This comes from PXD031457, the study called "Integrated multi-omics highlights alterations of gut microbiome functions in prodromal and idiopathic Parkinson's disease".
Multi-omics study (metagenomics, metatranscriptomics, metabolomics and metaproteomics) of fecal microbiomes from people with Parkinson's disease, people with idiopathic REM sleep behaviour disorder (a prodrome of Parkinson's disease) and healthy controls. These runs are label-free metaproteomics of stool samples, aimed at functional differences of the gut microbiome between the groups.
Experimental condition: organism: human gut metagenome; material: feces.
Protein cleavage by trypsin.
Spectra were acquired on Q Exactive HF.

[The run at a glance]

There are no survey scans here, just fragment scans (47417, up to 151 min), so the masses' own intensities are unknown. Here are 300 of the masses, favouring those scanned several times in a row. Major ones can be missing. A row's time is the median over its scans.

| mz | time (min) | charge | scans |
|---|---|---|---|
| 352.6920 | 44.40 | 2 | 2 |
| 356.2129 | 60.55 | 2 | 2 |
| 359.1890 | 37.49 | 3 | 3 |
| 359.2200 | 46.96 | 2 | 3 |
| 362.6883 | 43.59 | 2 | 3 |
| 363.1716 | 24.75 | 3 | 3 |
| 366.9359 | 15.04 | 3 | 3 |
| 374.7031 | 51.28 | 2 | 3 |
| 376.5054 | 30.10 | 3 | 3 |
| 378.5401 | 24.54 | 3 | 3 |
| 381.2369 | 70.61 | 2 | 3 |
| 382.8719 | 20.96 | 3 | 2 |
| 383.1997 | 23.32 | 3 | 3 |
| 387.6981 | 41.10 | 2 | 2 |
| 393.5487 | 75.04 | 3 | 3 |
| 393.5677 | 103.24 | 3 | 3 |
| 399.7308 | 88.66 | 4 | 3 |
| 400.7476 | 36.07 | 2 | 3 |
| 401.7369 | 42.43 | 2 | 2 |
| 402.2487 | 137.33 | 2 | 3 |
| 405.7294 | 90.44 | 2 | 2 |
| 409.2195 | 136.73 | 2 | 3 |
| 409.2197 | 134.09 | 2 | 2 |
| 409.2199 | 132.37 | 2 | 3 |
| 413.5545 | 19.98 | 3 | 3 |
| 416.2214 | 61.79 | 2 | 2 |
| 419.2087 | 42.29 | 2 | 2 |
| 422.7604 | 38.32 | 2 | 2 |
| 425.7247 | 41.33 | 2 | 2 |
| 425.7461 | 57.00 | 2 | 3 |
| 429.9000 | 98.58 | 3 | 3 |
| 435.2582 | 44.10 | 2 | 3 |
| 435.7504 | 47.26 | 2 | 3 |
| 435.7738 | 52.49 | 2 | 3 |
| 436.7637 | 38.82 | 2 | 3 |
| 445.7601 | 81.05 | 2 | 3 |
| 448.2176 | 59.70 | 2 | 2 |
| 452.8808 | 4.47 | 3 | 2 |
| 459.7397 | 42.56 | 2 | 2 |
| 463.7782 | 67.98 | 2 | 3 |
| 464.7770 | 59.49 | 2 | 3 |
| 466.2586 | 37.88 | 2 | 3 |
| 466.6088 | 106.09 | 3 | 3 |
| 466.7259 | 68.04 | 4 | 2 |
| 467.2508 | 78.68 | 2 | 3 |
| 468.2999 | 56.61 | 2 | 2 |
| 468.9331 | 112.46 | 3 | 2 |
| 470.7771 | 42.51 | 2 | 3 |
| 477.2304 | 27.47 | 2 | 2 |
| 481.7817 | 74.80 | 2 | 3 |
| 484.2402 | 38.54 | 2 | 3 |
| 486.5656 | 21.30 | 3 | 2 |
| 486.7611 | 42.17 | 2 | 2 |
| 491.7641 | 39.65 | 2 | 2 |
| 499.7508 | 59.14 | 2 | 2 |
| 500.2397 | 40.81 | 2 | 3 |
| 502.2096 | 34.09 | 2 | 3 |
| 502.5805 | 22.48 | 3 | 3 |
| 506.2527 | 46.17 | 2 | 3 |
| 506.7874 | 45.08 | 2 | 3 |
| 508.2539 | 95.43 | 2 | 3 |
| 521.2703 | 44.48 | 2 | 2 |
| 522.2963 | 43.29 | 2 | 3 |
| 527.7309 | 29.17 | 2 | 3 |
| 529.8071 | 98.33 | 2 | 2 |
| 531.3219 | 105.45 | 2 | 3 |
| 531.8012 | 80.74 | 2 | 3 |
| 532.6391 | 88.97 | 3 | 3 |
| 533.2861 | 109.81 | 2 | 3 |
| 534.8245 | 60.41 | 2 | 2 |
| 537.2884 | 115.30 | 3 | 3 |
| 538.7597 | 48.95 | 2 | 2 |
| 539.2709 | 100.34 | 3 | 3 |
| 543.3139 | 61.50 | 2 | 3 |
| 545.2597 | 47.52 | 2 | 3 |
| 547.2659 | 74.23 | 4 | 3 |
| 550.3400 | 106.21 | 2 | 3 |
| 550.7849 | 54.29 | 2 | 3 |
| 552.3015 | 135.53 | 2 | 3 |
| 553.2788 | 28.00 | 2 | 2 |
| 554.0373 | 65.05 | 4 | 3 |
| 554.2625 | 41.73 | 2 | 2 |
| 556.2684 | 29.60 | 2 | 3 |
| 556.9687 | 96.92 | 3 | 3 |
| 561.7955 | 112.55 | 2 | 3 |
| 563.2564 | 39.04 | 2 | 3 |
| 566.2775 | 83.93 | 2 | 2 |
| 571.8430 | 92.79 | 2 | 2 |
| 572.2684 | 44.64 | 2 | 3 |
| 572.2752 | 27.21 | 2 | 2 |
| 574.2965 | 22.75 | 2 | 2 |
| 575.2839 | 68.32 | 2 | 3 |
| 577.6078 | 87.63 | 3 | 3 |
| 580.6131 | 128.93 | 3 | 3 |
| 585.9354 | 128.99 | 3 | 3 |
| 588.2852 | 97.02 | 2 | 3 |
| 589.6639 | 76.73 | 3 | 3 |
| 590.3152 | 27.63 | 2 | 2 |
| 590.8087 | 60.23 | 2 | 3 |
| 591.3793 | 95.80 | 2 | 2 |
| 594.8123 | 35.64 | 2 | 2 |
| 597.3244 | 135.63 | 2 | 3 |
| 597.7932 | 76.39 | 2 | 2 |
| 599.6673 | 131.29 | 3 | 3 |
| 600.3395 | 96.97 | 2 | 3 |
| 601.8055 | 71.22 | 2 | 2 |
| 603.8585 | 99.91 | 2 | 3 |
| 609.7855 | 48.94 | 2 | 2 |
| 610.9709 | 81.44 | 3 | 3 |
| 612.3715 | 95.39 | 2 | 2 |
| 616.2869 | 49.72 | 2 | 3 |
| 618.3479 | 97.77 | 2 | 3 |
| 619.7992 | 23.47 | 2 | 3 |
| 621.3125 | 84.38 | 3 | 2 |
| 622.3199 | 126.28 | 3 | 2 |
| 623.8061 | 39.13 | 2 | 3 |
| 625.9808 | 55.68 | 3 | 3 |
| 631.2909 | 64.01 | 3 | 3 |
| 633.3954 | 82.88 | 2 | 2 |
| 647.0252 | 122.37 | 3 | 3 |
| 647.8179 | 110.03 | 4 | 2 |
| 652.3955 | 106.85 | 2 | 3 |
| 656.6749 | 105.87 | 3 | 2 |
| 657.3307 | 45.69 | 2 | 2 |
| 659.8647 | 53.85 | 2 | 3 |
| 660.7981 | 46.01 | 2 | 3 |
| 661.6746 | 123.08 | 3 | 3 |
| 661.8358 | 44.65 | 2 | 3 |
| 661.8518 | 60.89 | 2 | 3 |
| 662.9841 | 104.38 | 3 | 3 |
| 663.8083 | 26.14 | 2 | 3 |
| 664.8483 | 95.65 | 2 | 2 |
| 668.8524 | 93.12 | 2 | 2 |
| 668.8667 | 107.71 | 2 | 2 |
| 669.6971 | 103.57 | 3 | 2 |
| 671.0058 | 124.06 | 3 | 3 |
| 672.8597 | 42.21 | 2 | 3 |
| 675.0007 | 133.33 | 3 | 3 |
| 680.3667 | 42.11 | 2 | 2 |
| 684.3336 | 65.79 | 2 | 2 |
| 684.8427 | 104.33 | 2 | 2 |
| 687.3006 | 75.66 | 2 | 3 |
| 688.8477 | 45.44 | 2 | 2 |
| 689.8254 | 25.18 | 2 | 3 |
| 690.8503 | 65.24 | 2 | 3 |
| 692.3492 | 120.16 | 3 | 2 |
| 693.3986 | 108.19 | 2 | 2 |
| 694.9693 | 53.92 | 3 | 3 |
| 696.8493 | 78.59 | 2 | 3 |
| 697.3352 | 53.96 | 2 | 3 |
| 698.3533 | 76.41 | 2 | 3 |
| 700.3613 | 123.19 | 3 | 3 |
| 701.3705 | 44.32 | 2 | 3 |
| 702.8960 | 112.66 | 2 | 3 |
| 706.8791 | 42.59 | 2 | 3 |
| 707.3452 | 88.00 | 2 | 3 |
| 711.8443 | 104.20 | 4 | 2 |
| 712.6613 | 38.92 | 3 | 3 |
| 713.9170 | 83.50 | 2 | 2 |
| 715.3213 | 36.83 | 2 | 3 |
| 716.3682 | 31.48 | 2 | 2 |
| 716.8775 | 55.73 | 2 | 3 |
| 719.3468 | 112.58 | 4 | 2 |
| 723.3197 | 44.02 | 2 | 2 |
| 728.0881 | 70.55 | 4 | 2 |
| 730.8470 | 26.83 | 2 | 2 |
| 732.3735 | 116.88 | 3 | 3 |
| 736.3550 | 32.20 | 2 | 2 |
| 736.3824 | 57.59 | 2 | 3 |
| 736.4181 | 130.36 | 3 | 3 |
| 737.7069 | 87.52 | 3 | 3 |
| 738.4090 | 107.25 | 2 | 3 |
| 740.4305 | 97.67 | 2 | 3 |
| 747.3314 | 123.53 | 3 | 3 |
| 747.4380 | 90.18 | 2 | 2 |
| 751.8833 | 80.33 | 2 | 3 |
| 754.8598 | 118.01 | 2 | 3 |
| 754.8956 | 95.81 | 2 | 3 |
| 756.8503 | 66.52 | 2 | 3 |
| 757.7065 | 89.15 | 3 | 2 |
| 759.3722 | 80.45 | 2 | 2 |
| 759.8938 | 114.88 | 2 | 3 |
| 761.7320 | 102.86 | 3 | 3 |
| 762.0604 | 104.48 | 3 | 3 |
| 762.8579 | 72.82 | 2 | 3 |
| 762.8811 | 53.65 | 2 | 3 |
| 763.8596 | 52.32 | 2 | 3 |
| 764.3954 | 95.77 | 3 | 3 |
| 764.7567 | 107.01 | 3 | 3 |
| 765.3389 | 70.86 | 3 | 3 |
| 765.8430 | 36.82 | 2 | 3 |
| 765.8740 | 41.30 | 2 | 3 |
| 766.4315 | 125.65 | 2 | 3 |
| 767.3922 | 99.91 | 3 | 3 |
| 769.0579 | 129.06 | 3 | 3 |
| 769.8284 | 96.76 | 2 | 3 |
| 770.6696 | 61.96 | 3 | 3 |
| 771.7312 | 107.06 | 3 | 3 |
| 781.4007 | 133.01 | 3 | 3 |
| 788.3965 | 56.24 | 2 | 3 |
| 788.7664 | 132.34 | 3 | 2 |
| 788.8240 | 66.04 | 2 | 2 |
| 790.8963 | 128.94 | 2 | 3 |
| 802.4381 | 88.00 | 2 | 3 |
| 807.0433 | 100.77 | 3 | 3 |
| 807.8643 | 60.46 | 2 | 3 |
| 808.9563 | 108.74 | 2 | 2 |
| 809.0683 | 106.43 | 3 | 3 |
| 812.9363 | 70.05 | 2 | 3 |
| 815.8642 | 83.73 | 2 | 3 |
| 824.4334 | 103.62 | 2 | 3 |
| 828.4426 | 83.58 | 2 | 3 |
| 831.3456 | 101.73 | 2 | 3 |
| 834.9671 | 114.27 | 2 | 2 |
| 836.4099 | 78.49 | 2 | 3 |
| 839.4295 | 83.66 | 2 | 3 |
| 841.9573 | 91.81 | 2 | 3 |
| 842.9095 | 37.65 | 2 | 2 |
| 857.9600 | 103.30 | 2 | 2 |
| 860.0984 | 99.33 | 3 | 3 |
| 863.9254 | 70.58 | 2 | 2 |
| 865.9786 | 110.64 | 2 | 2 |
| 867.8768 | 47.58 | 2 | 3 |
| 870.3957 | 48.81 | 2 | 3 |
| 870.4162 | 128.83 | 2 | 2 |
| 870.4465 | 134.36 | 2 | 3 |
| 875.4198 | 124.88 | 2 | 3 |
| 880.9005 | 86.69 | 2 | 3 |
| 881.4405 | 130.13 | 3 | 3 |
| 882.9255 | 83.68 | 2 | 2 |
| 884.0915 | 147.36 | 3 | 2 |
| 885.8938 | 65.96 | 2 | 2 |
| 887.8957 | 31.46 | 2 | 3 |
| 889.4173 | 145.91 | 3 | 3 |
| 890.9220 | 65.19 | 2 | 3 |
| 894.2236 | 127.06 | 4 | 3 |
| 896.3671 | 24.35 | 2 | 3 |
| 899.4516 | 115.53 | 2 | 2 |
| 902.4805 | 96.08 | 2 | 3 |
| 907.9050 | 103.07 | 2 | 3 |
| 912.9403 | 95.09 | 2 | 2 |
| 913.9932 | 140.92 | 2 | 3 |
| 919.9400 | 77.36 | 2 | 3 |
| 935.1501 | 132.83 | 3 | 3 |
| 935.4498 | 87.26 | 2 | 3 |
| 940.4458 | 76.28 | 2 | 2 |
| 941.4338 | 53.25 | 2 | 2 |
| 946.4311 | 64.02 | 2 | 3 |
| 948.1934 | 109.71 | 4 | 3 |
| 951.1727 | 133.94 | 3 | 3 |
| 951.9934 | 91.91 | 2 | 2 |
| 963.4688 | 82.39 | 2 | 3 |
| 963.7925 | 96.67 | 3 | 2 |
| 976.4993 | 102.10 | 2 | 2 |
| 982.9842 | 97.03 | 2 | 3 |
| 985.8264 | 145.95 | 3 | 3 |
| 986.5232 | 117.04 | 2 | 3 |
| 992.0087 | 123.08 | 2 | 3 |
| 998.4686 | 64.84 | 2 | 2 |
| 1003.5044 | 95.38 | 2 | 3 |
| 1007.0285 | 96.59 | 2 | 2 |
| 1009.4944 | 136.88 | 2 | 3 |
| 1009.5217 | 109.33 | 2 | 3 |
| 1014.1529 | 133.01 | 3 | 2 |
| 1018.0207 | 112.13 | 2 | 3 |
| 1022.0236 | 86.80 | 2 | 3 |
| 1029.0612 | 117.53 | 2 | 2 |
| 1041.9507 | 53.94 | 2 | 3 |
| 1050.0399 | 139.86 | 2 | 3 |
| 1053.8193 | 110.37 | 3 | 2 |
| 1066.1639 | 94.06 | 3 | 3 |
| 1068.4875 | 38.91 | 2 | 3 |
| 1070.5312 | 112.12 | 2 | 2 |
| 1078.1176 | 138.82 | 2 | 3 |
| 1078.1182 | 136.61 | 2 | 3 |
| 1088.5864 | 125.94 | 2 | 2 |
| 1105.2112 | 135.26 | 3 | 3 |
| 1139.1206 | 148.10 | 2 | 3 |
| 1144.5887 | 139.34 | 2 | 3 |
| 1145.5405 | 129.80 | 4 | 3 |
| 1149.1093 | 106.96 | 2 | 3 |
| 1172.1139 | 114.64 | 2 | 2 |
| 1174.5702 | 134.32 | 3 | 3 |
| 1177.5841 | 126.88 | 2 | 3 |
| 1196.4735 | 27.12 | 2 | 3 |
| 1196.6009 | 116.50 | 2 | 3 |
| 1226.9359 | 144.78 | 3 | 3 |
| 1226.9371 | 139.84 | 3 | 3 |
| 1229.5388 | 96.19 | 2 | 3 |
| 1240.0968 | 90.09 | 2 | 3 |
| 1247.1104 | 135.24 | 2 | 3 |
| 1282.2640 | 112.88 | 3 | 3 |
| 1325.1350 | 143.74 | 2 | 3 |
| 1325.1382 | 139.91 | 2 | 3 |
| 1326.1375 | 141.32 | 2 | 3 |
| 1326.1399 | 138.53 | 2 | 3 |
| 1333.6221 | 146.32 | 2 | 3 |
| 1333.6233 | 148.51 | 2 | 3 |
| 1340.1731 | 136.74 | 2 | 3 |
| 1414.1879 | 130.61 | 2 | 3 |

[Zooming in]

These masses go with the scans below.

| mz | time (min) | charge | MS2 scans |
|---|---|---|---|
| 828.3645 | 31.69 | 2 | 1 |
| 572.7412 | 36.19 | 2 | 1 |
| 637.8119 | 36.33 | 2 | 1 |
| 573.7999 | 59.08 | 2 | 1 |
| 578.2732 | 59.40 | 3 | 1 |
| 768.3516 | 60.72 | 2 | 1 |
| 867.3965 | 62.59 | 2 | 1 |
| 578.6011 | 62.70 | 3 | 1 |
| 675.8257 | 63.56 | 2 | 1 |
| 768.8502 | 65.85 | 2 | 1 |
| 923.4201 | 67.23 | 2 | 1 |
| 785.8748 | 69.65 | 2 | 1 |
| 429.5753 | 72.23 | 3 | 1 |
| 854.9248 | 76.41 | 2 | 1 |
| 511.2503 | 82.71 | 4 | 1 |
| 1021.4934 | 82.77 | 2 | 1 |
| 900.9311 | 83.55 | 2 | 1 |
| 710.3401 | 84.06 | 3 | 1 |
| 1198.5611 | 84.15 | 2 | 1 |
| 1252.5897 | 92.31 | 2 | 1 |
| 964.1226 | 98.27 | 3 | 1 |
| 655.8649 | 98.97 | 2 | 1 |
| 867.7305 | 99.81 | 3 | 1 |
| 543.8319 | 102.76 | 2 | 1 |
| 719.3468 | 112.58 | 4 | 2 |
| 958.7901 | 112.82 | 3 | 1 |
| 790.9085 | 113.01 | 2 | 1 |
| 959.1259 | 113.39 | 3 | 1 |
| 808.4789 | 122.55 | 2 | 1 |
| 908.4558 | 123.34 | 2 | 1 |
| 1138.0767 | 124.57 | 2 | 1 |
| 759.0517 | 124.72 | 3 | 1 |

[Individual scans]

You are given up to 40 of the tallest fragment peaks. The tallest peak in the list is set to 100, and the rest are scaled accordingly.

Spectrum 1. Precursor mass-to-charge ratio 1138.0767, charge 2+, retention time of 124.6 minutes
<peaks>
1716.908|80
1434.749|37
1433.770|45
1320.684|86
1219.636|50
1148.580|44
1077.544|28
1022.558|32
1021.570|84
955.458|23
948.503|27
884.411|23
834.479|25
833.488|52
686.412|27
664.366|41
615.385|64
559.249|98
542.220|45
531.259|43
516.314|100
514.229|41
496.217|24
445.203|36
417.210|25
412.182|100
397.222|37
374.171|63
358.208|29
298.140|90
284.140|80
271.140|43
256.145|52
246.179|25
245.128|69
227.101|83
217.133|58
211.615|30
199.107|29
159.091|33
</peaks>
Leading candidate: FPEANPWLTAAEDFAVGNVVK
Match probability: 0.99
Annotation: 159.091 -> Imm-W, 199.107 -> internal PE-CO, 217.133 -> a2, 227.101 -> internal PE, 245.128 -> b2, 246.179 -> y2, 256.145 -> internal PW-CO, 271.140 -> internal VGN, 284.140 -> internal PW, 298.140 -> internal PEA, 374.171 -> b3, 397.222 -> internal PWL, 412.182 -> internal PEAN, 417.210 -> a4, 445.203 -> b4, 516.314 -> y5, 531.259 -> a5, 542.220 -> b5-NH3, 559.249 -> b5, 615.385 -> y6, 686.412 -> y7, 833.488 -> y8, 948.503 -> y9, 955.458 -> b8, 1077.544 -> y10, 1148.580 -> y11, 1219.636 -> y12, 1320.684 -> y13, 1433.770 -> y14, 1716.908 -> y16

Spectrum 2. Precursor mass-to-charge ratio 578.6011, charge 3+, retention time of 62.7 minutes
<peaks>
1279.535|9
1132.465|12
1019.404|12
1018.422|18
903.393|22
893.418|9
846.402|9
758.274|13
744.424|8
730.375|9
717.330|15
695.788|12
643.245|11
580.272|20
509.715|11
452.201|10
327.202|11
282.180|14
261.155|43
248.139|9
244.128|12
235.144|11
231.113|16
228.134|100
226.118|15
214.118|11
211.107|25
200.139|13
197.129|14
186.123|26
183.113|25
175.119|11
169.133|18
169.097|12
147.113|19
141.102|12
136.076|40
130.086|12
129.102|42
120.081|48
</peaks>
Leading candidate: INVQFNN(deam)GEHGFDNK
Match probability: 0.99
Annotation: 120.081 -> Imm-F, 129.102 -> y1-H2O, 130.086 -> y1-NH3, 147.113 -> y1, 186.123 -> internal NV-CO, 200.139 -> a2, 211.107 -> b2-NH3, 214.118 -> internal NV, 228.134 -> b2, 244.128 -> y2-NH3, 261.155 -> y2, 327.202 -> b3, 452.201 -> y8 2+, 509.715 -> y9 2+, 580.272 -> y5, 695.788 -> y12-NH3 2+, 717.330 -> y6, 903.393 -> y8, 1018.422 -> y9, 1132.465 -> y10, 1279.535 -> y11

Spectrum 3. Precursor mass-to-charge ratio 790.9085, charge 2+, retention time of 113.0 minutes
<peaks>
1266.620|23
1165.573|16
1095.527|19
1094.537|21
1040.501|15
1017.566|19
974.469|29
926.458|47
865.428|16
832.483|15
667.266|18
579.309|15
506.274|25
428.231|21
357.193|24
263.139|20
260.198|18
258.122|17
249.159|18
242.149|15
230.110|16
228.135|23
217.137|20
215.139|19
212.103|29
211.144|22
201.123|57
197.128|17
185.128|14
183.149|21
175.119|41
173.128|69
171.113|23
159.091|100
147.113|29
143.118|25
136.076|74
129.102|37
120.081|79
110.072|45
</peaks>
Leading candidate: GIWALNPSYFGDIK
Match probability: 0.99
Annotation: 120.081 -> Imm-F, 129.102 -> y1-H2O, 136.076 -> Imm-Y, 143.118 -> a2, 147.113 -> y1, 159.091 -> Imm-W, 171.113 -> b2, 185.128 -> internal AL, 212.103 -> internal NP, 228.135 -> internal LN, 258.122 -> internal WA, 260.198 -> y2, 357.193 -> b3, 428.231 -> b4, 579.309 -> y5, 667.266 -> internal PSYFGD, 926.458 -> y8, 1040.501 -> y9

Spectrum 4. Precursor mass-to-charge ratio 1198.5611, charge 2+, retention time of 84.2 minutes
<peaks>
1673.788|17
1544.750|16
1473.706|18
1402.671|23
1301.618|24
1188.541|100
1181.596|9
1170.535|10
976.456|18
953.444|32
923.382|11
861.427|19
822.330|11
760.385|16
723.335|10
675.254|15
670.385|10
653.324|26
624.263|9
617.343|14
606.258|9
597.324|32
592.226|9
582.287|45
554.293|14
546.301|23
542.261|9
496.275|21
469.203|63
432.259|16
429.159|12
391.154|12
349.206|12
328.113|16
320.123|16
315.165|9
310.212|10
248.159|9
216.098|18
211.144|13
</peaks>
Leading candidate: YSSASQVEAATLPDDTYTFTTK
Match probability: 0.99
Annotation: 211.144 -> internal LP, 216.098 -> internal SQ, 248.159 -> y2, 315.165 -> internal SQV, 320.123 -> b3-H2O, 328.113 -> internal PDD, 349.206 -> y3, 391.154 -> b4-H2O, 429.159 -> internal PDDT, 496.275 -> y4, 592.226 -> internal PDDTY, 597.324 -> y5, 606.258 -> b6-H2O, 624.263 -> b6, 723.335 -> b7, 760.385 -> y6, 861.427 -> y7, 976.456 -> y8, 1170.535 -> y10-H2O, 1188.541 -> y10, 1301.618 -> y11, 1402.671 -> y12, 1473.706 -> y13, 1544.750 -> y14, 1673.788 -> y15

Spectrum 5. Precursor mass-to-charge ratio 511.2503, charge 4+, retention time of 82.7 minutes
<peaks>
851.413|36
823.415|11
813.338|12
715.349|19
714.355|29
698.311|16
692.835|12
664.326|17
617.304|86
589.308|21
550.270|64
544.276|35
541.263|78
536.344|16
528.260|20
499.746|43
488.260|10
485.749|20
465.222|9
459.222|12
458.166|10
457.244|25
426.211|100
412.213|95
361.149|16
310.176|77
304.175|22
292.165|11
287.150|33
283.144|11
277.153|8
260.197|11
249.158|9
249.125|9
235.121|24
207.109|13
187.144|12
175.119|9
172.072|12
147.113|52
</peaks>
Leading candidate: FRPSEPHFTLDGNSFYK
Match probability: 0.99
Annotation: 147.113 -> y1, 172.072 -> internal GN, 235.121 -> internal PH, 249.125 -> internal FT, 287.150 -> b2-NH3, 292.165 -> y2-H2O, 304.175 -> b2, 310.176 -> y2, 426.211 -> b7 2+, 457.244 -> y3, 488.260 -> b4, 499.746 -> b8 2+, 541.263 -> b9-H2O 2+, 544.276 -> y4, 550.270 -> b9 2+, 589.308 -> a5, 617.304 -> b5, 664.326 -> b11 2+, 692.835 -> b12 2+, 698.311 -> y6-NH3, 714.355 -> b6, 813.338 -> y7-NH3, 823.415 -> a7, 851.413 -> b7

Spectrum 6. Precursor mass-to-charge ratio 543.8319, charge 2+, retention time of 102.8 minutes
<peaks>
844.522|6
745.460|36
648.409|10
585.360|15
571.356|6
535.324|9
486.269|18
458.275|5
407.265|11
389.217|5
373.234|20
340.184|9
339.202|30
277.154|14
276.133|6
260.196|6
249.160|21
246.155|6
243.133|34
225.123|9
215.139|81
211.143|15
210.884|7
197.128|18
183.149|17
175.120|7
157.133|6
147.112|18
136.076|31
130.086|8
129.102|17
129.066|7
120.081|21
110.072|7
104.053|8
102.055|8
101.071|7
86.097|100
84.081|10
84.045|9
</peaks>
Leading candidate: EIVPIQFLK
Match probability: 0.99
Annotation: 84.045 -> Imm-E-H2O, 84.081 -> Imm-K-NH3, 86.097 -> Imm-L/I, 101.071 -> Imm-Q, 102.055 -> a1, 120.081 -> Imm-F, 129.102 -> y1-H2O, 130.086 -> y1-NH3, 147.112 -> y1, 183.149 -> internal PI-CO, 197.128 -> internal VP, 211.143 -> internal PI, 215.139 -> a2, 225.123 -> b2-H2O, 243.133 -> b2, 260.196 -> y2, 276.133 -> internal QF, 339.202 -> internal PIQ, 373.234 -> y6 2+, 389.217 -> internal IQF, 407.265 -> y3, 486.269 -> internal PIQF, 535.324 -> y4, 648.409 -> y5, 745.460 -> y6, 844.522 -> y7

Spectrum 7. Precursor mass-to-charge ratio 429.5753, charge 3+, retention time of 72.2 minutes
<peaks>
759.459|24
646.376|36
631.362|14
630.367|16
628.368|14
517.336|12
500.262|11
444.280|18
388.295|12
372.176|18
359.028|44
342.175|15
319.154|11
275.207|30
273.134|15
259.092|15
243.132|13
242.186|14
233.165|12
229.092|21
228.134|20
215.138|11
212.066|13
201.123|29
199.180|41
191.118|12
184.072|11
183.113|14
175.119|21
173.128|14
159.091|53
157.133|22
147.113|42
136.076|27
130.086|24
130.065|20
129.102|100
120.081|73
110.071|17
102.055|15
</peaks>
Leading candidate: INNWIEEIKK
Match probability: 0.99
Annotation: 102.055 -> Imm-E, 129.102 -> y1-H2O, 130.086 -> y1-NH3, 147.113 -> y1, 159.091 -> Imm-W, 228.134 -> b2, 275.207 -> y2, 342.175 -> b3, 372.176 -> internal IEE, 388.295 -> y3, 517.336 -> y4, 628.368 -> y5-H2O, 646.376 -> y5, 759.459 -> y6

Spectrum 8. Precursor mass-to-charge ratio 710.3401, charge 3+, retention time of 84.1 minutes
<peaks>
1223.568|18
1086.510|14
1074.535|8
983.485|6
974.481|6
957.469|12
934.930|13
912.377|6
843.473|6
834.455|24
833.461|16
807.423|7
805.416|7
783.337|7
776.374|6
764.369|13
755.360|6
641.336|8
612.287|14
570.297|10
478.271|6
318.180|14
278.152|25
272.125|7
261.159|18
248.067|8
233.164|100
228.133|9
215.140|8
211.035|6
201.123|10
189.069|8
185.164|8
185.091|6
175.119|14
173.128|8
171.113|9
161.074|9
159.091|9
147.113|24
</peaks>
Leading candidate: FIGMESAGIHETTYNSIMK
Match probability: 0.99
Annotation: 147.113 -> y1, 161.074 -> internal GM-CO, 171.113 -> internal IG, 173.128 -> internal SI-CO, 189.069 -> internal GM, 201.123 -> internal SI, 233.164 -> a2, 261.159 -> b2, 278.152 -> y2, 318.180 -> b3, 478.271 -> y4, 612.287 -> y10 2+, 776.374 -> y14 2+, 934.930 -> y17 2+, 957.469 -> y8, 1086.510 -> y9, 1223.568 -> y10

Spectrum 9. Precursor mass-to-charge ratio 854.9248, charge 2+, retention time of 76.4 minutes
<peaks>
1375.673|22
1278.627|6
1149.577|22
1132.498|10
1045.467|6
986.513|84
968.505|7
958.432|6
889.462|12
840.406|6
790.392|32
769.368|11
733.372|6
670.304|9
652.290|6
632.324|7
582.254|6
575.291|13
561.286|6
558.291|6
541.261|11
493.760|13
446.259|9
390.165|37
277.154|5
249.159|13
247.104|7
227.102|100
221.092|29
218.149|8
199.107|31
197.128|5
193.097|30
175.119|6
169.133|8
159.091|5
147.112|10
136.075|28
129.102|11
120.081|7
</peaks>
Leading candidate: GYIPEYPVGTAEDVAK
Match probability: 0.98
Annotation: 129.102 -> y1-H2O, 136.075 -> Imm-Y, 147.112 -> y1, 169.133 -> internal PV-CO, 193.097 -> a2, 197.128 -> internal PV, 199.107 -> internal PE-CO, 218.149 -> y2, 221.092 -> b2, 227.102 -> internal PE, 249.159 -> internal YI-CO, 277.154 -> internal YI, 390.165 -> internal PEY, 493.760 -> y10 2+, 561.286 -> y5, 575.291 -> y11 2+, 632.324 -> y6, 733.372 -> y7, 790.392 -> y8, 889.462 -> y9, 968.505 -> y10-H2O, 986.513 -> y10, 1149.577 -> y11, 1278.627 -> y12, 1375.673 -> y13

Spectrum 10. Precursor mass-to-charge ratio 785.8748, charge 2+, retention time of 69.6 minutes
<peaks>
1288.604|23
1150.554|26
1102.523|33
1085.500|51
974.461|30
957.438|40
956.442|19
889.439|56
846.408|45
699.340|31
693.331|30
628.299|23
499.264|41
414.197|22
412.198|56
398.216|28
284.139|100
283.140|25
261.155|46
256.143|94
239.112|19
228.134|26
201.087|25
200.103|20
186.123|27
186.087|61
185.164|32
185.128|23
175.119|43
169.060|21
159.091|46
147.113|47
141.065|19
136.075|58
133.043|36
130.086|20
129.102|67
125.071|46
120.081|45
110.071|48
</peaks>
Leading candidate: ANPWQQFAETHNK
Match probability: 0.99
Annotation: 110.071 -> Imm-H, 120.081 -> Imm-F, 129.102 -> y1-H2O, 130.086 -> y1-NH3, 147.113 -> y1, 159.091 -> Imm-W, 169.060 -> b2-NH3, 186.087 -> b2, 201.087 -> internal AE, 239.112 -> internal TH, 256.143 -> internal PW-CO, 261.155 -> y2, 283.140 -> b3, 284.139 -> internal PW, 398.216 -> y3, 412.198 -> internal PWQ, 499.264 -> y4, 628.299 -> y5, 693.331 -> y11 2+, 699.340 -> y6, 846.408 -> y7, 957.438 -> y8-NH3, 974.461 -> y8, 1085.500 -> y9-NH3, 1102.523 -> y9, 1288.604 -> y10

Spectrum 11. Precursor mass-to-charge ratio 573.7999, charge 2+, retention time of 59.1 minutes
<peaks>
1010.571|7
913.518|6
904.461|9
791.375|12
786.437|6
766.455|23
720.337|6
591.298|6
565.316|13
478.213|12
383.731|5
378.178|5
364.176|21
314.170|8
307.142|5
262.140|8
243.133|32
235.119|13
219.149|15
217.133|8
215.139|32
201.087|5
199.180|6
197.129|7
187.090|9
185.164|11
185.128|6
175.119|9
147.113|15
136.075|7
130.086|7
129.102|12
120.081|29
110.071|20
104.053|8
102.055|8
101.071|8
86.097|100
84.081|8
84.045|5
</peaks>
Leading candidate: IEIAEISEDK
Match probability: 0.99
Annotation: 84.045 -> Imm-E-H2O, 84.081 -> Imm-K-NH3, 86.097 -> Imm-L/I, 102.055 -> Imm-E, 129.102 -> y1-H2O, 130.086 -> y1-NH3, 147.113 -> y1, 185.128 -> internal IA, 201.087 -> internal AE, 215.139 -> a2, 243.133 -> b2, 262.140 -> y2, 314.170 -> internal EIA, 478.213 -> y4, 591.298 -> y5, 720.337 -> y6, 791.375 -> y7, 904.461 -> y8

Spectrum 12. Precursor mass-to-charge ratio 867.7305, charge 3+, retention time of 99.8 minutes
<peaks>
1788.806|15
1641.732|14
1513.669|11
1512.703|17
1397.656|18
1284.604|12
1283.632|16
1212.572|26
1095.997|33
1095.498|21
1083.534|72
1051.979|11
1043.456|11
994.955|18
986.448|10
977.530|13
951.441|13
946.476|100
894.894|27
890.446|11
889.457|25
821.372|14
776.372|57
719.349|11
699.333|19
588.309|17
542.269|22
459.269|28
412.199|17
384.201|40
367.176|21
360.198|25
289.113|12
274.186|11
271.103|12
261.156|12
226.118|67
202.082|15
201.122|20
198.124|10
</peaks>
Leading candidate: GPAWSNSLFEDNAEHGLGMEVGQR
Match probability: 0.99
Annotation: 198.124 -> a3, 201.122 -> internal SL, 202.082 -> internal SN, 226.118 -> b3, 271.103 -> internal SNS-H2O, 289.113 -> internal SNS, 360.198 -> y3, 384.201 -> a4, 412.199 -> b4, 459.269 -> y4, 542.269 -> y10 2+, 588.309 -> y5, 699.333 -> y13 2+, 719.349 -> y6, 776.372 -> y7, 821.372 -> y15 2+, 889.457 -> y8, 894.894 -> y16 2+, 946.476 -> y9, 951.441 -> y17 2+, 986.448 -> y18-NH3 2+, 994.955 -> y18 2+, 1043.456 -> y19-NH3 2+, 1051.979 -> y19 2+, 1083.534 -> y10, 1095.498 -> y20 2+, 1095.997 -> y20 2+ isotope, 1212.572 -> y11, 1283.632 -> y12, 1397.656 -> y13, 1512.703 -> y14, 1641.732 -> y15, 1788.806 -> y16

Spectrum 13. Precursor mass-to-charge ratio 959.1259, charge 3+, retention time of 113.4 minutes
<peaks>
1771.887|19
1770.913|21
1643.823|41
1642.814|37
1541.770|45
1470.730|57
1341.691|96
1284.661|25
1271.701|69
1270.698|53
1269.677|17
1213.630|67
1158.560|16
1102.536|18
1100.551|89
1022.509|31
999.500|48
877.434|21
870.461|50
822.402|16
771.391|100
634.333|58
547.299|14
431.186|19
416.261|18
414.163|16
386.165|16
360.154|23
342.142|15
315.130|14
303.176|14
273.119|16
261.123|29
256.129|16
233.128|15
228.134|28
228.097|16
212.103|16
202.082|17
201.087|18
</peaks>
Leading candidate: ASSNAEDGVSSVQTAEGALTEVHSMLQR isolated at M+1
Match probability: 0.99
Annotation: 201.087 -> internal AE, 202.082 -> internal SN, 228.097 -> b3-H2O, 228.134 -> internal VQ, 273.119 -> internal SNA, 303.176 -> y2, 315.130 -> internal NAE, 342.142 -> b4-H2O, 360.154 -> b4, 414.163 -> b5-NH3, 416.261 -> y3, 431.186 -> b5, 547.299 -> y4, 634.333 -> y5, 771.391 -> y6, 870.461 -> y7, 877.434 -> y16-NH3 2+, 999.500 -> y8, 1022.509 -> y19 2+, 1100.551 -> y9, 1213.630 -> y10, 1284.661 -> y11, 1341.691 -> y12, 1470.730 -> y13, 1541.770 -> y14, 1642.814 -> y15, 1643.823 -> y15 isotope

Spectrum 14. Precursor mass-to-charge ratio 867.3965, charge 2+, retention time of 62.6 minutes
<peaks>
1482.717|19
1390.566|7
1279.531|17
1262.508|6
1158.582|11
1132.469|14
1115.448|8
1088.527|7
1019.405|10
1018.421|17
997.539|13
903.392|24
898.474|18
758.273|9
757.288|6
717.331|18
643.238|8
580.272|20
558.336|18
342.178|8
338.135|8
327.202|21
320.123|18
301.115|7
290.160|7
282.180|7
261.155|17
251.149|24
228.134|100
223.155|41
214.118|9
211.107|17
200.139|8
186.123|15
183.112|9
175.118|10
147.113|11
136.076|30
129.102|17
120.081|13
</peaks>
The same neutral mass as scan 2, in a different charge state and at about the same time. Recurring here: that scan's y1, y2, y5, y6, y8, y9, y10 and y11.
Leading candidate: INVQFNN(deam)GEHGFDNK
Match probability: 0.99
Annotation: 120.081 -> Imm-F, 129.102 -> y1-H2O, 147.113 -> y1, 186.123 -> internal NV-CO, 200.139 -> a2, 211.107 -> b2-NH3, 214.118 -> internal NV, 228.134 -> b2, 261.155 -> y2, 320.123 -> internal GFD, 327.202 -> b3, 342.178 -> internal NVQ, 580.272 -> y5, 717.331 -> y6, 903.392 -> y8, 1018.421 -> y9, 1132.469 -> y10, 1262.508 -> y11-NH3, 1279.531 -> y11, 1390.566 -> y12-NH3

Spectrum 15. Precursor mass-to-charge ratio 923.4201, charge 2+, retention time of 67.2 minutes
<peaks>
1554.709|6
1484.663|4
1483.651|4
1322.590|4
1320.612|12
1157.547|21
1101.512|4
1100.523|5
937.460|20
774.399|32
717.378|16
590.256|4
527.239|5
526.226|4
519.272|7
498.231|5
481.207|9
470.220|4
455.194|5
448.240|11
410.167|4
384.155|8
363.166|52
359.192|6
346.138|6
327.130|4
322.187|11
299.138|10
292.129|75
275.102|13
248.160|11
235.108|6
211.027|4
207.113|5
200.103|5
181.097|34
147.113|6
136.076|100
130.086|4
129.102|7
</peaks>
Leading candidate: YQAYYGYYGPTAAETK
Match probability: 0.99
Annotation: 129.102 -> y1-H2O, 130.086 -> y1-NH3, 136.076 -> Imm-Y, 147.113 -> y1, 200.103 -> internal QA, 207.113 -> internal AY-CO, 235.108 -> internal AY, 248.160 -> y2, 275.102 -> b2-NH3, 292.129 -> b2, 346.138 -> b3-NH3, 359.192 -> y3-H2O, 363.166 -> b3, 384.155 -> internal YYG, 448.240 -> y4, 455.194 -> internal AYYG, 470.220 -> internal PTAAE, 481.207 -> internal YYGP, 498.231 -> a4, 519.272 -> y5, 526.226 -> b4, 717.378 -> y7, 774.399 -> y8, 937.460 -> y9, 1100.523 -> y10, 1157.547 -> y11, 1320.612 -> y12, 1554.709 -> y14

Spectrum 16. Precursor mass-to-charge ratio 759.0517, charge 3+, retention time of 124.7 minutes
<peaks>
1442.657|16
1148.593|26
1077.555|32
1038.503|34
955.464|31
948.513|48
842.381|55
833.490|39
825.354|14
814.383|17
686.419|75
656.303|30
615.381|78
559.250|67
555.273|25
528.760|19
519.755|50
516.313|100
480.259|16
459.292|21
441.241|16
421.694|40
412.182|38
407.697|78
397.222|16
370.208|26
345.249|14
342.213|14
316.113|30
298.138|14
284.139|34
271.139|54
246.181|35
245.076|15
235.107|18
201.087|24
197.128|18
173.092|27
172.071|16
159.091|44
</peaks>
The same neutral mass as scan 1, at another charge and at about the same time. The peaks in common include that scan's y2, y5, y6, y7, y8, y9, y10 and y11.
Leading candidate: FPEANPWLTAAEDFAVGNVVK
Match probability: 0.98
Annotation: 159.091 -> Imm-W, 172.071 -> internal GN, 173.092 -> internal TA, 201.087 -> internal EA, 245.076 -> internal ED, 246.181 -> y2, 271.139 -> internal VGN, 284.139 -> internal PW, 298.138 -> internal PEA, 316.113 -> internal AED, 345.249 -> y3, 370.208 -> internal VGNV, 397.222 -> internal PWL, 412.182 -> internal PEAN, 459.292 -> y4, 516.313 -> y5, 559.250 -> b5, 615.381 -> y6, 656.303 -> b6, 686.419 -> y7, 814.383 -> a7, 825.354 -> b7-NH3, 833.490 -> y8, 842.381 -> b7, 948.513 -> y9, 955.464 -> b8, 1038.503 -> b9-H2O, 1077.555 -> y10, 1148.593 -> y11, 1442.657 -> b13

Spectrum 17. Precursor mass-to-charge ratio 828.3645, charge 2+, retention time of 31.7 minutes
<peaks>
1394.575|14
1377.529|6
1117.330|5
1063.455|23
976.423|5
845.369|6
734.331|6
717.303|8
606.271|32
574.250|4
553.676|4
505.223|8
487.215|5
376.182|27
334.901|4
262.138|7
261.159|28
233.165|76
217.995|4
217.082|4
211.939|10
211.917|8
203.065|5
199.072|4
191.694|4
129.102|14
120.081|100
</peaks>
Leading candidate: FLDSESNQQTENDK isolated at M+1
Match probability: 0.99
Annotation: 120.081 -> Imm-F, 129.102 -> y1-H2O, 199.072 -> internal SE-H2O, 203.065 -> internal DS, 217.082 -> internal SE, 233.165 -> a2, 261.159 -> b2, 262.138 -> y2, 376.182 -> b3, 487.215 -> y4-H2O, 505.223 -> y4, 574.250 -> b5-H2O, 606.271 -> y5, 717.303 -> y6-NH3, 734.331 -> y6, 845.369 -> y7-NH3, 976.423 -> y8, 1063.455 -> y9, 1377.529 -> y12-NH3, 1394.575 -> y12

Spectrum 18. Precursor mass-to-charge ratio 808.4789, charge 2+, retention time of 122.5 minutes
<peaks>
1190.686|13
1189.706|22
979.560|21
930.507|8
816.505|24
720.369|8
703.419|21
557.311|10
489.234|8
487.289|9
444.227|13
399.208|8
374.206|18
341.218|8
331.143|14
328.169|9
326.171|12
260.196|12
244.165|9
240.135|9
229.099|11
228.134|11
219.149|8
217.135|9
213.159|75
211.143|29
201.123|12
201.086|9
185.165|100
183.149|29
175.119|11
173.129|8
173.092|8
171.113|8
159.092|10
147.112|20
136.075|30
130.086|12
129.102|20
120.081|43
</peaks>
Leading candidate: LVVDPLYLGC(cam)LIIK
Match probability: 0.99
Annotation: 129.102 -> y1-H2O, 130.086 -> y1-NH3, 136.075 -> Imm-Y, 147.112 -> y1, 171.113 -> internal LG, 183.149 -> internal PL-CO, 185.165 -> a2, 211.143 -> internal PL, 213.159 -> b2, 260.196 -> y2, 326.171 -> internal DPL, 331.143 -> internal LGC(cam), 374.206 -> internal PLY, 444.227 -> internal LGC(cam)L, 487.289 -> internal PLYL, 489.234 -> internal DPLY, 703.419 -> y6, 816.505 -> y7, 979.560 -> y8, 1189.706 -> y10

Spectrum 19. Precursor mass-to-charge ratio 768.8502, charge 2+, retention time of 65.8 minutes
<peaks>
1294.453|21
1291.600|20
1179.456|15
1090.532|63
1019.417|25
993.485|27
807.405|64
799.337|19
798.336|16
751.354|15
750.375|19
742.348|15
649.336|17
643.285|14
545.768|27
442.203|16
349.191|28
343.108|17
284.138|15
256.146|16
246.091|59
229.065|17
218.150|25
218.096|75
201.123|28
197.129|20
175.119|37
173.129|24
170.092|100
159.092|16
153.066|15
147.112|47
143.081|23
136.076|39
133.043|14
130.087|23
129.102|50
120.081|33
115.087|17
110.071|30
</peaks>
Leading candidate: NMGGSPWGTSNVMAK
Match probability: 0.99
Annotation: 129.102 -> y1-H2O, 130.087 -> y1-NH3, 147.112 -> y1, 159.092 -> Imm-W, 201.123 -> y2-NH3, 218.096 -> a2, 218.150 -> y2, 229.065 -> b2-NH3, 246.091 -> b2, 256.146 -> internal PW-CO, 284.138 -> internal PW, 343.108 -> b4-NH3, 349.191 -> y3, 545.768 -> y10 2+, 643.285 -> internal PWGTSN, 649.336 -> y6, 750.375 -> y7, 807.405 -> y8, 993.485 -> y9, 1090.532 -> y10, 1291.600 -> y13

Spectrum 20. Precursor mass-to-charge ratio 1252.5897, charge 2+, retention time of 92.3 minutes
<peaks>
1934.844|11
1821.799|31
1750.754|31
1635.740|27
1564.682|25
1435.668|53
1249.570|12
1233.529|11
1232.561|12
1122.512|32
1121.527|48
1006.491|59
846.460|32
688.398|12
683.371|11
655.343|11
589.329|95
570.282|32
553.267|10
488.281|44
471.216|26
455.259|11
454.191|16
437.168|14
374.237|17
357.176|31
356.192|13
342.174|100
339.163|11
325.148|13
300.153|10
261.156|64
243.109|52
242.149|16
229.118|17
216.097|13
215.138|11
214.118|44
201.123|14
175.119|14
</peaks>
Leading candidate: VNQLDLADAEWQDC(cam)GTVTNLNK
Match probability: 0.99
Annotation: 201.123 -> internal TV, 214.118 -> b2, 216.097 -> internal TN, 229.118 -> internal LD, 242.149 -> internal QL, 243.109 -> internal NQ, 261.156 -> y2, 300.153 -> internal DLA, 325.148 -> b3-NH3, 342.174 -> b3, 356.192 -> internal NQL, 357.176 -> internal QLD, 374.237 -> y3, 455.259 -> b4, 471.216 -> internal NQLD, 488.281 -> y4, 553.267 -> b5-NH3, 570.282 -> b5, 589.329 -> y5, 683.371 -> b6, 688.398 -> y6, 846.460 -> y8, 1006.491 -> y9, 1121.527 -> y10, 1232.561 -> y11-NH3, 1249.570 -> y11, 1435.668 -> y12, 1564.682 -> y13, 1635.740 -> y14, 1750.754 -> y15, 1821.799 -> y16

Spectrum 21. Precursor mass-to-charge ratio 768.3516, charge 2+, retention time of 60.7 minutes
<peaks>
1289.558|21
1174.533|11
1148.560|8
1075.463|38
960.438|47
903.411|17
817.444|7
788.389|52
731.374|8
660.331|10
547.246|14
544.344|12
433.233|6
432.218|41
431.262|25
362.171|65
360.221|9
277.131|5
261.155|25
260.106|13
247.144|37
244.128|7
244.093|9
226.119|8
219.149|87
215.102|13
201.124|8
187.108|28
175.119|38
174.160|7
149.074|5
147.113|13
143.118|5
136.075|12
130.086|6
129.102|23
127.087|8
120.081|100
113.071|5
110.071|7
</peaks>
Leading candidate: FVDVDGN(deam)GAIDAADR
Match probability: 0.99
Annotation: 120.081 -> Imm-F, 175.119 -> y1, 187.108 -> internal VD-CO, 215.102 -> internal VD, 219.149 -> a2, 244.093 -> internal N(deam)GA, 247.144 -> b2, 362.171 -> b3, 432.218 -> y4, 547.246 -> y5, 660.331 -> y6, 731.374 -> y7, 788.389 -> y8, 903.411 -> y9, 960.438 -> y10, 1075.463 -> y11, 1174.533 -> y12, 1289.558 -> y13

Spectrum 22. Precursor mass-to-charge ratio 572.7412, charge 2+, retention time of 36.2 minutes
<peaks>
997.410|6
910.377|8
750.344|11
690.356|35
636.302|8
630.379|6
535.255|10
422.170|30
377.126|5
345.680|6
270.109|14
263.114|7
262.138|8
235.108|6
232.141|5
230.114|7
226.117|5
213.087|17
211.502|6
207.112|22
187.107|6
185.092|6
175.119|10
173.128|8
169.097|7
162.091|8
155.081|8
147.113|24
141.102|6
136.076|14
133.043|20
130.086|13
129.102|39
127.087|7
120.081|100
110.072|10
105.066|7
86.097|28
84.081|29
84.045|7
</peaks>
Leading candidate: FSC(cam)NTIC(cam)DK
Match probability: 0.99
Annotation: 84.081 -> Imm-K-NH3, 86.097 -> Imm-L/I, 120.081 -> Imm-F, 129.102 -> y1-H2O, 130.086 -> y1-NH3, 133.043 -> Imm-C(cam), 147.113 -> y1, 207.112 -> a2, 235.108 -> b2, 262.138 -> y2, 377.126 -> b3-H2O, 422.170 -> y3, 535.255 -> y4, 636.302 -> y5, 750.344 -> y6, 910.377 -> y7, 997.410 -> y8

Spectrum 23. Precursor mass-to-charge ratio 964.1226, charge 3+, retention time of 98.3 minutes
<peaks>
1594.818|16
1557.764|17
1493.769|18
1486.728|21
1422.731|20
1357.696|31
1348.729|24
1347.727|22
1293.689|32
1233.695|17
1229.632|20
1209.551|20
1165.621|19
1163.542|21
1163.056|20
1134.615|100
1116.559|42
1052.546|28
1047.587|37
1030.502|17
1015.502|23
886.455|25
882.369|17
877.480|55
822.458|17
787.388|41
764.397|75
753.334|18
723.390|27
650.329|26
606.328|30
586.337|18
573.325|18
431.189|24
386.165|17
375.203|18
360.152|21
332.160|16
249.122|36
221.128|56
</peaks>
Leading candidate: ASSNAEDGVSSVQTAEGALTEVHSM(ox)LQR
Match probability: 0.90
Annotation: 360.152 -> b4, 431.189 -> b5, 650.329 -> y5, 723.390 -> y6-CH4SO, 787.388 -> y6, 822.458 -> y7-CH4SO, 886.455 -> y7, 1015.502 -> y8, 1030.502 -> y19 2+, 1052.546 -> y9-CH4SO, 1116.559 -> y9, 1229.632 -> y10, 1293.689 -> y12-CH4SO, 1357.696 -> y12, 1422.731 -> y13-CH4SO, 1486.728 -> y13, 1493.769 -> y14-CH4SO, 1557.764 -> y14, 1594.818 -> y15-CH4SO
Probably co-isolated: TFTTENVSGIIGTGGTMLK, 2+, precursor 964.00. Ions: 249.122 -> b2, 606.328 -> y6, 764.397 -> y8, 877.480 -> y9, 1047.587 -> y11, 1134.615 -> y12, 1233.695 -> y13, 1347.727 -> y14

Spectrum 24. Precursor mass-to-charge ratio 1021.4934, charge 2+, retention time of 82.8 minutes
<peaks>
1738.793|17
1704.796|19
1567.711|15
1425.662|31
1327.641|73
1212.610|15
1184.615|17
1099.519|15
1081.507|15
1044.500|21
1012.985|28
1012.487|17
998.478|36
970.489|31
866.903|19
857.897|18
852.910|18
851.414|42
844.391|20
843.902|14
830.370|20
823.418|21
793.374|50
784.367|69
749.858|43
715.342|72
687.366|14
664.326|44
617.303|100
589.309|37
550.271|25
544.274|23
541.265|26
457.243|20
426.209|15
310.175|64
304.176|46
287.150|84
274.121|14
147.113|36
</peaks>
Same neutral mass as scan 5, in a different charge state and at about the same time. The peaks in common include that scan's b5, b7, b9 2+, b11 2+, y1, y2, y3 and y4.
Leading candidate: FRPSEPHFTLDGNSFYK
Match probability: 0.99
Annotation: 147.113 -> y1, 287.150 -> b2-NH3, 304.176 -> b2, 310.175 -> y2, 457.243 -> y3, 541.265 -> b9-H2O 2+, 544.274 -> y4, 550.271 -> b9 2+, 589.309 -> a5, 617.303 -> b5, 664.326 -> b11 2+, 715.342 -> y6, 749.858 -> b13 2+, 784.367 -> b14-H2O 2+, 793.374 -> b14 2+, 823.418 -> a7, 830.370 -> y7, 851.414 -> b7, 857.897 -> b15-H2O 2+, 866.903 -> b15 2+, 970.489 -> a8, 998.478 -> b8, 1012.487 -> precursor-H2O 2+, 1012.985 -> precursor-NH3 2+, 1044.500 -> y9, 1081.507 -> b9-H2O, 1099.519 -> b9, 1184.615 -> a10, 1212.610 -> b10, 1327.641 -> b11, 1425.662 -> y12, 1567.711 -> b14-H2O, 1738.793 -> y15

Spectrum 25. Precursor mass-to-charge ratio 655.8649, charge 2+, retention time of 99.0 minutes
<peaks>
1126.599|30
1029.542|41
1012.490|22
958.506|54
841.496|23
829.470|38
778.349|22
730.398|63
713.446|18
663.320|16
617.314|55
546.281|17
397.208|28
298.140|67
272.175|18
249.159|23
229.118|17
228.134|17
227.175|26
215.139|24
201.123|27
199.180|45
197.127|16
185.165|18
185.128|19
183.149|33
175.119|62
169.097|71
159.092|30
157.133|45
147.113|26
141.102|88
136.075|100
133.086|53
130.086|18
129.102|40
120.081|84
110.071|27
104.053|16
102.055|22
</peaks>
Leading candidate: no peptide assigned

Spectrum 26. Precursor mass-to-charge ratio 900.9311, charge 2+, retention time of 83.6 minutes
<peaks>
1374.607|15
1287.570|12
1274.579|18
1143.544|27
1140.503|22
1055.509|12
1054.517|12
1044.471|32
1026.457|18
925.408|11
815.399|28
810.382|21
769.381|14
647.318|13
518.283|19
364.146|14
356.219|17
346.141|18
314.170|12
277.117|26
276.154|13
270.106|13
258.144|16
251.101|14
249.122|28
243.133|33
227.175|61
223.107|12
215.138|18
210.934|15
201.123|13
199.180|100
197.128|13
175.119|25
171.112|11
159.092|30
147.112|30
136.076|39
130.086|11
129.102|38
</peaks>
Leading candidate: ILEASFNTDYEEIEK
Match probability: 0.99
Annotation: 129.102 -> y1-H2O, 130.086 -> y1-NH3, 136.076 -> Imm-Y, 147.112 -> y1, 199.180 -> a2, 215.138 -> internal LE-CO, 227.175 -> b2, 243.133 -> internal LE, 258.144 -> y2-H2O, 276.154 -> y2, 314.170 -> internal LEA, 356.219 -> b3, 518.283 -> y4, 647.318 -> y5, 810.382 -> y6, 925.408 -> y7, 1026.457 -> y8, 1140.503 -> y9, 1287.570 -> y10, 1374.607 -> y11

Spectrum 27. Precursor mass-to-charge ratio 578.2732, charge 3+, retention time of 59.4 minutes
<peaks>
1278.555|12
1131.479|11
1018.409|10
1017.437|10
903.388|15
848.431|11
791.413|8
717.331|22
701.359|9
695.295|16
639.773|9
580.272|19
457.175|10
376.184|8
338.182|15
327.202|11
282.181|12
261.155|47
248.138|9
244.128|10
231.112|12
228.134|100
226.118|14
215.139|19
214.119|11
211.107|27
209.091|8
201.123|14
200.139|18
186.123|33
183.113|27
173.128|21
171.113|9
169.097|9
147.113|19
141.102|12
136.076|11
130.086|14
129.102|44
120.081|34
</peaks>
Against scan 14, this peptide measures about 0.98 Da lighter. The peaks in common include that scan's b2, b3, y1, y2, y5, y6 and y8. Moved by the same mass: that scan's y9 to 1017.437, y10 to 1131.479, y11 to 1278.555.
Leading candidate: INVQFNNGEHGFDNK
Match probability: 0.99
Annotation: 120.081 -> Imm-F, 129.102 -> y1-H2O, 130.086 -> y1-NH3, 147.113 -> y1, 186.123 -> internal NV-CO, 200.139 -> a2, 211.107 -> b2-NH3, 214.119 -> internal NV, 228.134 -> b2, 244.128 -> y2-NH3, 261.155 -> y2, 327.202 -> b3, 376.184 -> y3, 580.272 -> y5, 639.773 -> y11 2+, 695.295 -> y12-NH3 2+, 717.331 -> y6, 903.388 -> y8, 1017.437 -> y9, 1131.479 -> y10, 1278.555 -> y11

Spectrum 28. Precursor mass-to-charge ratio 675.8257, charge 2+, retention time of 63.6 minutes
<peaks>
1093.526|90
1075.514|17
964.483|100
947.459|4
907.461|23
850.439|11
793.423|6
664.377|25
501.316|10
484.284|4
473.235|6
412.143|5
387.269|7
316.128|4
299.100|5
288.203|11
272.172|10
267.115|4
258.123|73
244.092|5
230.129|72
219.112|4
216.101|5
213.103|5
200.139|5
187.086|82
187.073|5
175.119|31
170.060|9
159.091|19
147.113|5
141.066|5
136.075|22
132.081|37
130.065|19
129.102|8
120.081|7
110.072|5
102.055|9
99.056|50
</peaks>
Leading candidate: AWEGGGEYNVIR
Match probability: 0.99
Annotation: 102.055 -> Imm-E, 136.075 -> Imm-Y, 159.091 -> Imm-W, 175.119 -> y1, 187.073 -> internal EG, 230.129 -> a2, 244.092 -> internal EGG, 258.123 -> b2, 288.203 -> y2, 316.128 -> internal WE, 387.269 -> y3, 484.284 -> y4-NH3, 501.316 -> y4, 664.377 -> y5, 793.423 -> y6, 850.439 -> y7, 907.461 -> y8, 947.459 -> y9-NH3, 964.483 -> y9, 1075.514 -> y10-H2O, 1093.526 -> y10

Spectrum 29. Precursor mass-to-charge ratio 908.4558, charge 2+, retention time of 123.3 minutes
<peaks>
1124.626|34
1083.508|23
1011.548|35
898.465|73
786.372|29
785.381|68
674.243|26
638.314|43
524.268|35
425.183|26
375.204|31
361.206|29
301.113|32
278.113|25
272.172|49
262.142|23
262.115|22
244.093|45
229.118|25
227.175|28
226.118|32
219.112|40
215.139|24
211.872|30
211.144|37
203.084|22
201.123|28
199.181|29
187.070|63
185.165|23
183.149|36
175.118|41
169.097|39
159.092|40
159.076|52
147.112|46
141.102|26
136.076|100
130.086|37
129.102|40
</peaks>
Leading candidate: DAGNEGFLIIFNYVDK isolated at M+1
Match probability: 0.99
Annotation: 129.102 -> y1-H2O, 130.086 -> y1-NH3, 136.076 -> Imm-Y, 147.112 -> y1, 159.076 -> a2, 187.070 -> b2, 199.181 -> internal LI-CO, 227.175 -> internal LI, 244.093 -> b3, 262.142 -> y2, 278.113 -> internal NY, 301.113 -> internal GNE, 361.206 -> y3, 375.204 -> internal IFN, 425.183 -> internal FNY, 524.268 -> y4, 638.314 -> y5, 674.243 -> b7-NH3, 785.381 -> y6, 898.465 -> y7, 1011.548 -> y8, 1124.626 -> y9

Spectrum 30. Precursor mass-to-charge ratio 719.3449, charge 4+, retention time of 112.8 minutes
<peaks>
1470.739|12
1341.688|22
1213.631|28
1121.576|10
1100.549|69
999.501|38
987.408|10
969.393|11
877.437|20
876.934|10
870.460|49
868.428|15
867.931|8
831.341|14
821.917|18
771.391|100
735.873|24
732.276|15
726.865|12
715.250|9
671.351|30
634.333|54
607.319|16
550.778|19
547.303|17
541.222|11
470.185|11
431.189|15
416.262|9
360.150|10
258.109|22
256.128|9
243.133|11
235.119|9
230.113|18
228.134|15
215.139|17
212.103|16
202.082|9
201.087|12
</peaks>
Against scan 23, this peptide measures about 16.00 Da lighter. The peaks in common include that scan's b4 and b5. Moved by the same mass: scan 23's y5 to 634.333, y6 to 771.391, y7 to 870.460, y8 to 999.501, y9 to 1100.549.
Leading candidate: ASSNAEDGVSSVQTAEGALTEVHSMLQR
Match probability: 0.99
Annotation: 201.087 -> internal AE, 202.082 -> internal SN, 212.103 -> internal QT-H2O, 215.139 -> internal LT, 228.134 -> internal VQ, 230.113 -> internal QT, 258.109 -> internal AEG, 360.150 -> b4, 416.262 -> y3, 431.189 -> b5, 547.303 -> y4, 550.778 -> y9 2+, 607.319 -> y10 2+, 634.333 -> y5, 671.351 -> y12 2+, 715.250 -> b8-NH3, 726.865 -> y13-H2O 2+, 732.276 -> b8, 735.873 -> y13 2+, 771.391 -> y6, 821.917 -> y15 2+, 831.341 -> b9, 870.460 -> y7, 876.934 -> y16-H2O 2+, 877.437 -> y16-NH3 2+, 987.408 -> b11-H2O, 999.501 -> y8, 1100.549 -> y9, 1213.631 -> y10, 1341.688 -> y12, 1470.739 -> y13

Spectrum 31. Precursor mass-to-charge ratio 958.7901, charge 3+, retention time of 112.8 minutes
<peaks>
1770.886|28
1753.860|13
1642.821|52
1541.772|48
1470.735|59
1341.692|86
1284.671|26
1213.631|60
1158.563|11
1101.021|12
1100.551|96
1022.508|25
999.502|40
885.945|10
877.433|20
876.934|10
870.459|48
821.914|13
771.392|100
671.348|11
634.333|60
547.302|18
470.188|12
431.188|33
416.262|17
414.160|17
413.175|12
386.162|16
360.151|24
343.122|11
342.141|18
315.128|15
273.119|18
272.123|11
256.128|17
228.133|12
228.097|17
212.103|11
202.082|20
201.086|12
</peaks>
Same neutral mass as scan 30, in a different charge state and at about the same time. The peaks in common include scan 30's y7, y8, y9, y10, y12, y12 2+, y13 and y15 2+.
Leading candidate: ASSNAEDGVSSVQTAEGALTEVHSMLQR
Match probability: 0.99
Annotation: 201.086 -> internal AE, 202.082 -> internal SN, 228.097 -> b3-H2O, 228.133 -> internal VQ, 272.123 -> internal DGV, 273.119 -> internal SNA, 315.128 -> internal NAE, 342.141 -> b4-H2O, 343.122 -> b4-NH3, 360.151 -> b4, 413.175 -> b5-H2O, 414.160 -> b5-NH3, 416.262 -> y3, 431.188 -> b5, 547.302 -> y4, 634.333 -> y5, 671.348 -> y12 2+, 771.392 -> y6, 821.914 -> y15 2+, 870.459 -> y7, 876.934 -> y16-H2O 2+, 877.433 -> y16-NH3 2+, 885.945 -> y16 2+, 999.502 -> y8, 1022.508 -> y19 2+, 1100.551 -> y9, 1213.631 -> y10, 1284.671 -> y11, 1341.692 -> y12, 1470.735 -> y13, 1541.772 -> y14, 1642.821 -> y15, 1753.860 -> y16-NH3, 1770.886 -> y16

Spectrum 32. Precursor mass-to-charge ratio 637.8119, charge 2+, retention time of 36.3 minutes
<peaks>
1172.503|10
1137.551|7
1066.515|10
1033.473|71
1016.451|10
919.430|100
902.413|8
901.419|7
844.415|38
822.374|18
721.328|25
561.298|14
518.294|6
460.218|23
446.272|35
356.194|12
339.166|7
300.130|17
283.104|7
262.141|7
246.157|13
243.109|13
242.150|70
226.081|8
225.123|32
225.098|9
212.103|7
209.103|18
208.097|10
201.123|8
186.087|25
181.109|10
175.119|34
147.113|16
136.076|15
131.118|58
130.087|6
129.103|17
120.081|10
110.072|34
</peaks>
Leading candidate: LQNPTC(cam)DTVAR
Match probability: 0.99
Annotation: 175.119 -> y1, 201.123 -> internal TV, 212.103 -> internal NP, 225.123 -> b2-NH3, 242.150 -> b2, 243.109 -> internal QN, 246.157 -> y2, 339.166 -> b3-NH3, 356.194 -> b3, 446.272 -> y4, 460.218 -> y8 2+, 561.298 -> y5, 721.328 -> y6, 822.374 -> y7, 901.419 -> y8-H2O, 919.430 -> y8, 1016.451 -> y9-NH3, 1033.473 -> y9

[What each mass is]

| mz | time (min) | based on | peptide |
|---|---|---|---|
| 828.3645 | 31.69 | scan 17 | FLDSESNQQTENDK isolated at M+1 |
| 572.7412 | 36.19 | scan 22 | FSC(cam)NTIC(cam)DK |
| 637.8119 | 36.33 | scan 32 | LQNPTC(cam)DTVAR |
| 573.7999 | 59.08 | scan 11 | IEIAEISEDK |
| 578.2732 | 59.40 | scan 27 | INVQFNNGEHGFDNK |
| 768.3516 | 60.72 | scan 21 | FVDVDGN(deam)GAIDAADR |
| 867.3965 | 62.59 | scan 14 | INVQFNN(deam)GEHGFDNK |
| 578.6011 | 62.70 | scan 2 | INVQFNN(deam)GEHGFDNK |
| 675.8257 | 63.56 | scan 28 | AWEGGGEYNVIR |
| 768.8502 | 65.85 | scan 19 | NMGGSPWGTSNVMAK |
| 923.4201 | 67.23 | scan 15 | YQAYYGYYGPTAAETK |
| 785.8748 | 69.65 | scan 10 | ANPWQQFAETHNK |
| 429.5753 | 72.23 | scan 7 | INNWIEEIKK |
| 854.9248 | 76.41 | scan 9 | GYIPEYPVGTAEDVAK |
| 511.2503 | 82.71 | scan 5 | FRPSEPHFTLDGNSFYK |
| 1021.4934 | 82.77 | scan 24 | FRPSEPHFTLDGNSFYK |
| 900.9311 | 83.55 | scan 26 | ILEASFNTDYEEIEK |
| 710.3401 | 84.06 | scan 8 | FIGMESAGIHETTYNSIMK |
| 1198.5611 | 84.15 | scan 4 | YSSASQVEAATLPDDTYTFTTK |
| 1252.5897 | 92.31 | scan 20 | VNQLDLADAEWQDC(cam)GTVTNLNK |
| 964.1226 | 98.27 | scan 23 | ASSNAEDGVSSVQTAEGALTEVHSM(ox)LQR |
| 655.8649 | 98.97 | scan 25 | unlabelled |
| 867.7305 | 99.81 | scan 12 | GPAWSNSLFEDNAEHGLGMEVGQR |
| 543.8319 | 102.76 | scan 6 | EIVPIQFLK |
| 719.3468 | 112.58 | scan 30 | ASSNAEDGVSSVQTAEGALTEVHSMLQR |
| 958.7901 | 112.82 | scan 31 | ASSNAEDGVSSVQTAEGALTEVHSMLQR |
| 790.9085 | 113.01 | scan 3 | GIWALNPSYFGDIK |
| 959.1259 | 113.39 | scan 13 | ASSNAEDGVSSVQTAEGALTEVHSMLQR isolated at M+1 |
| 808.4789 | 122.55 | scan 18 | LVVDPLYLGC(cam)LIIK |
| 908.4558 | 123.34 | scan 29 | DAGNEGFLIIFNYVDK isolated at M+1 |
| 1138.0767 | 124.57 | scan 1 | FPEANPWLTAAEDFAVGNVVK |
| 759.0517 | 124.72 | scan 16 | FPEANPWLTAAEDFAVGNVVK |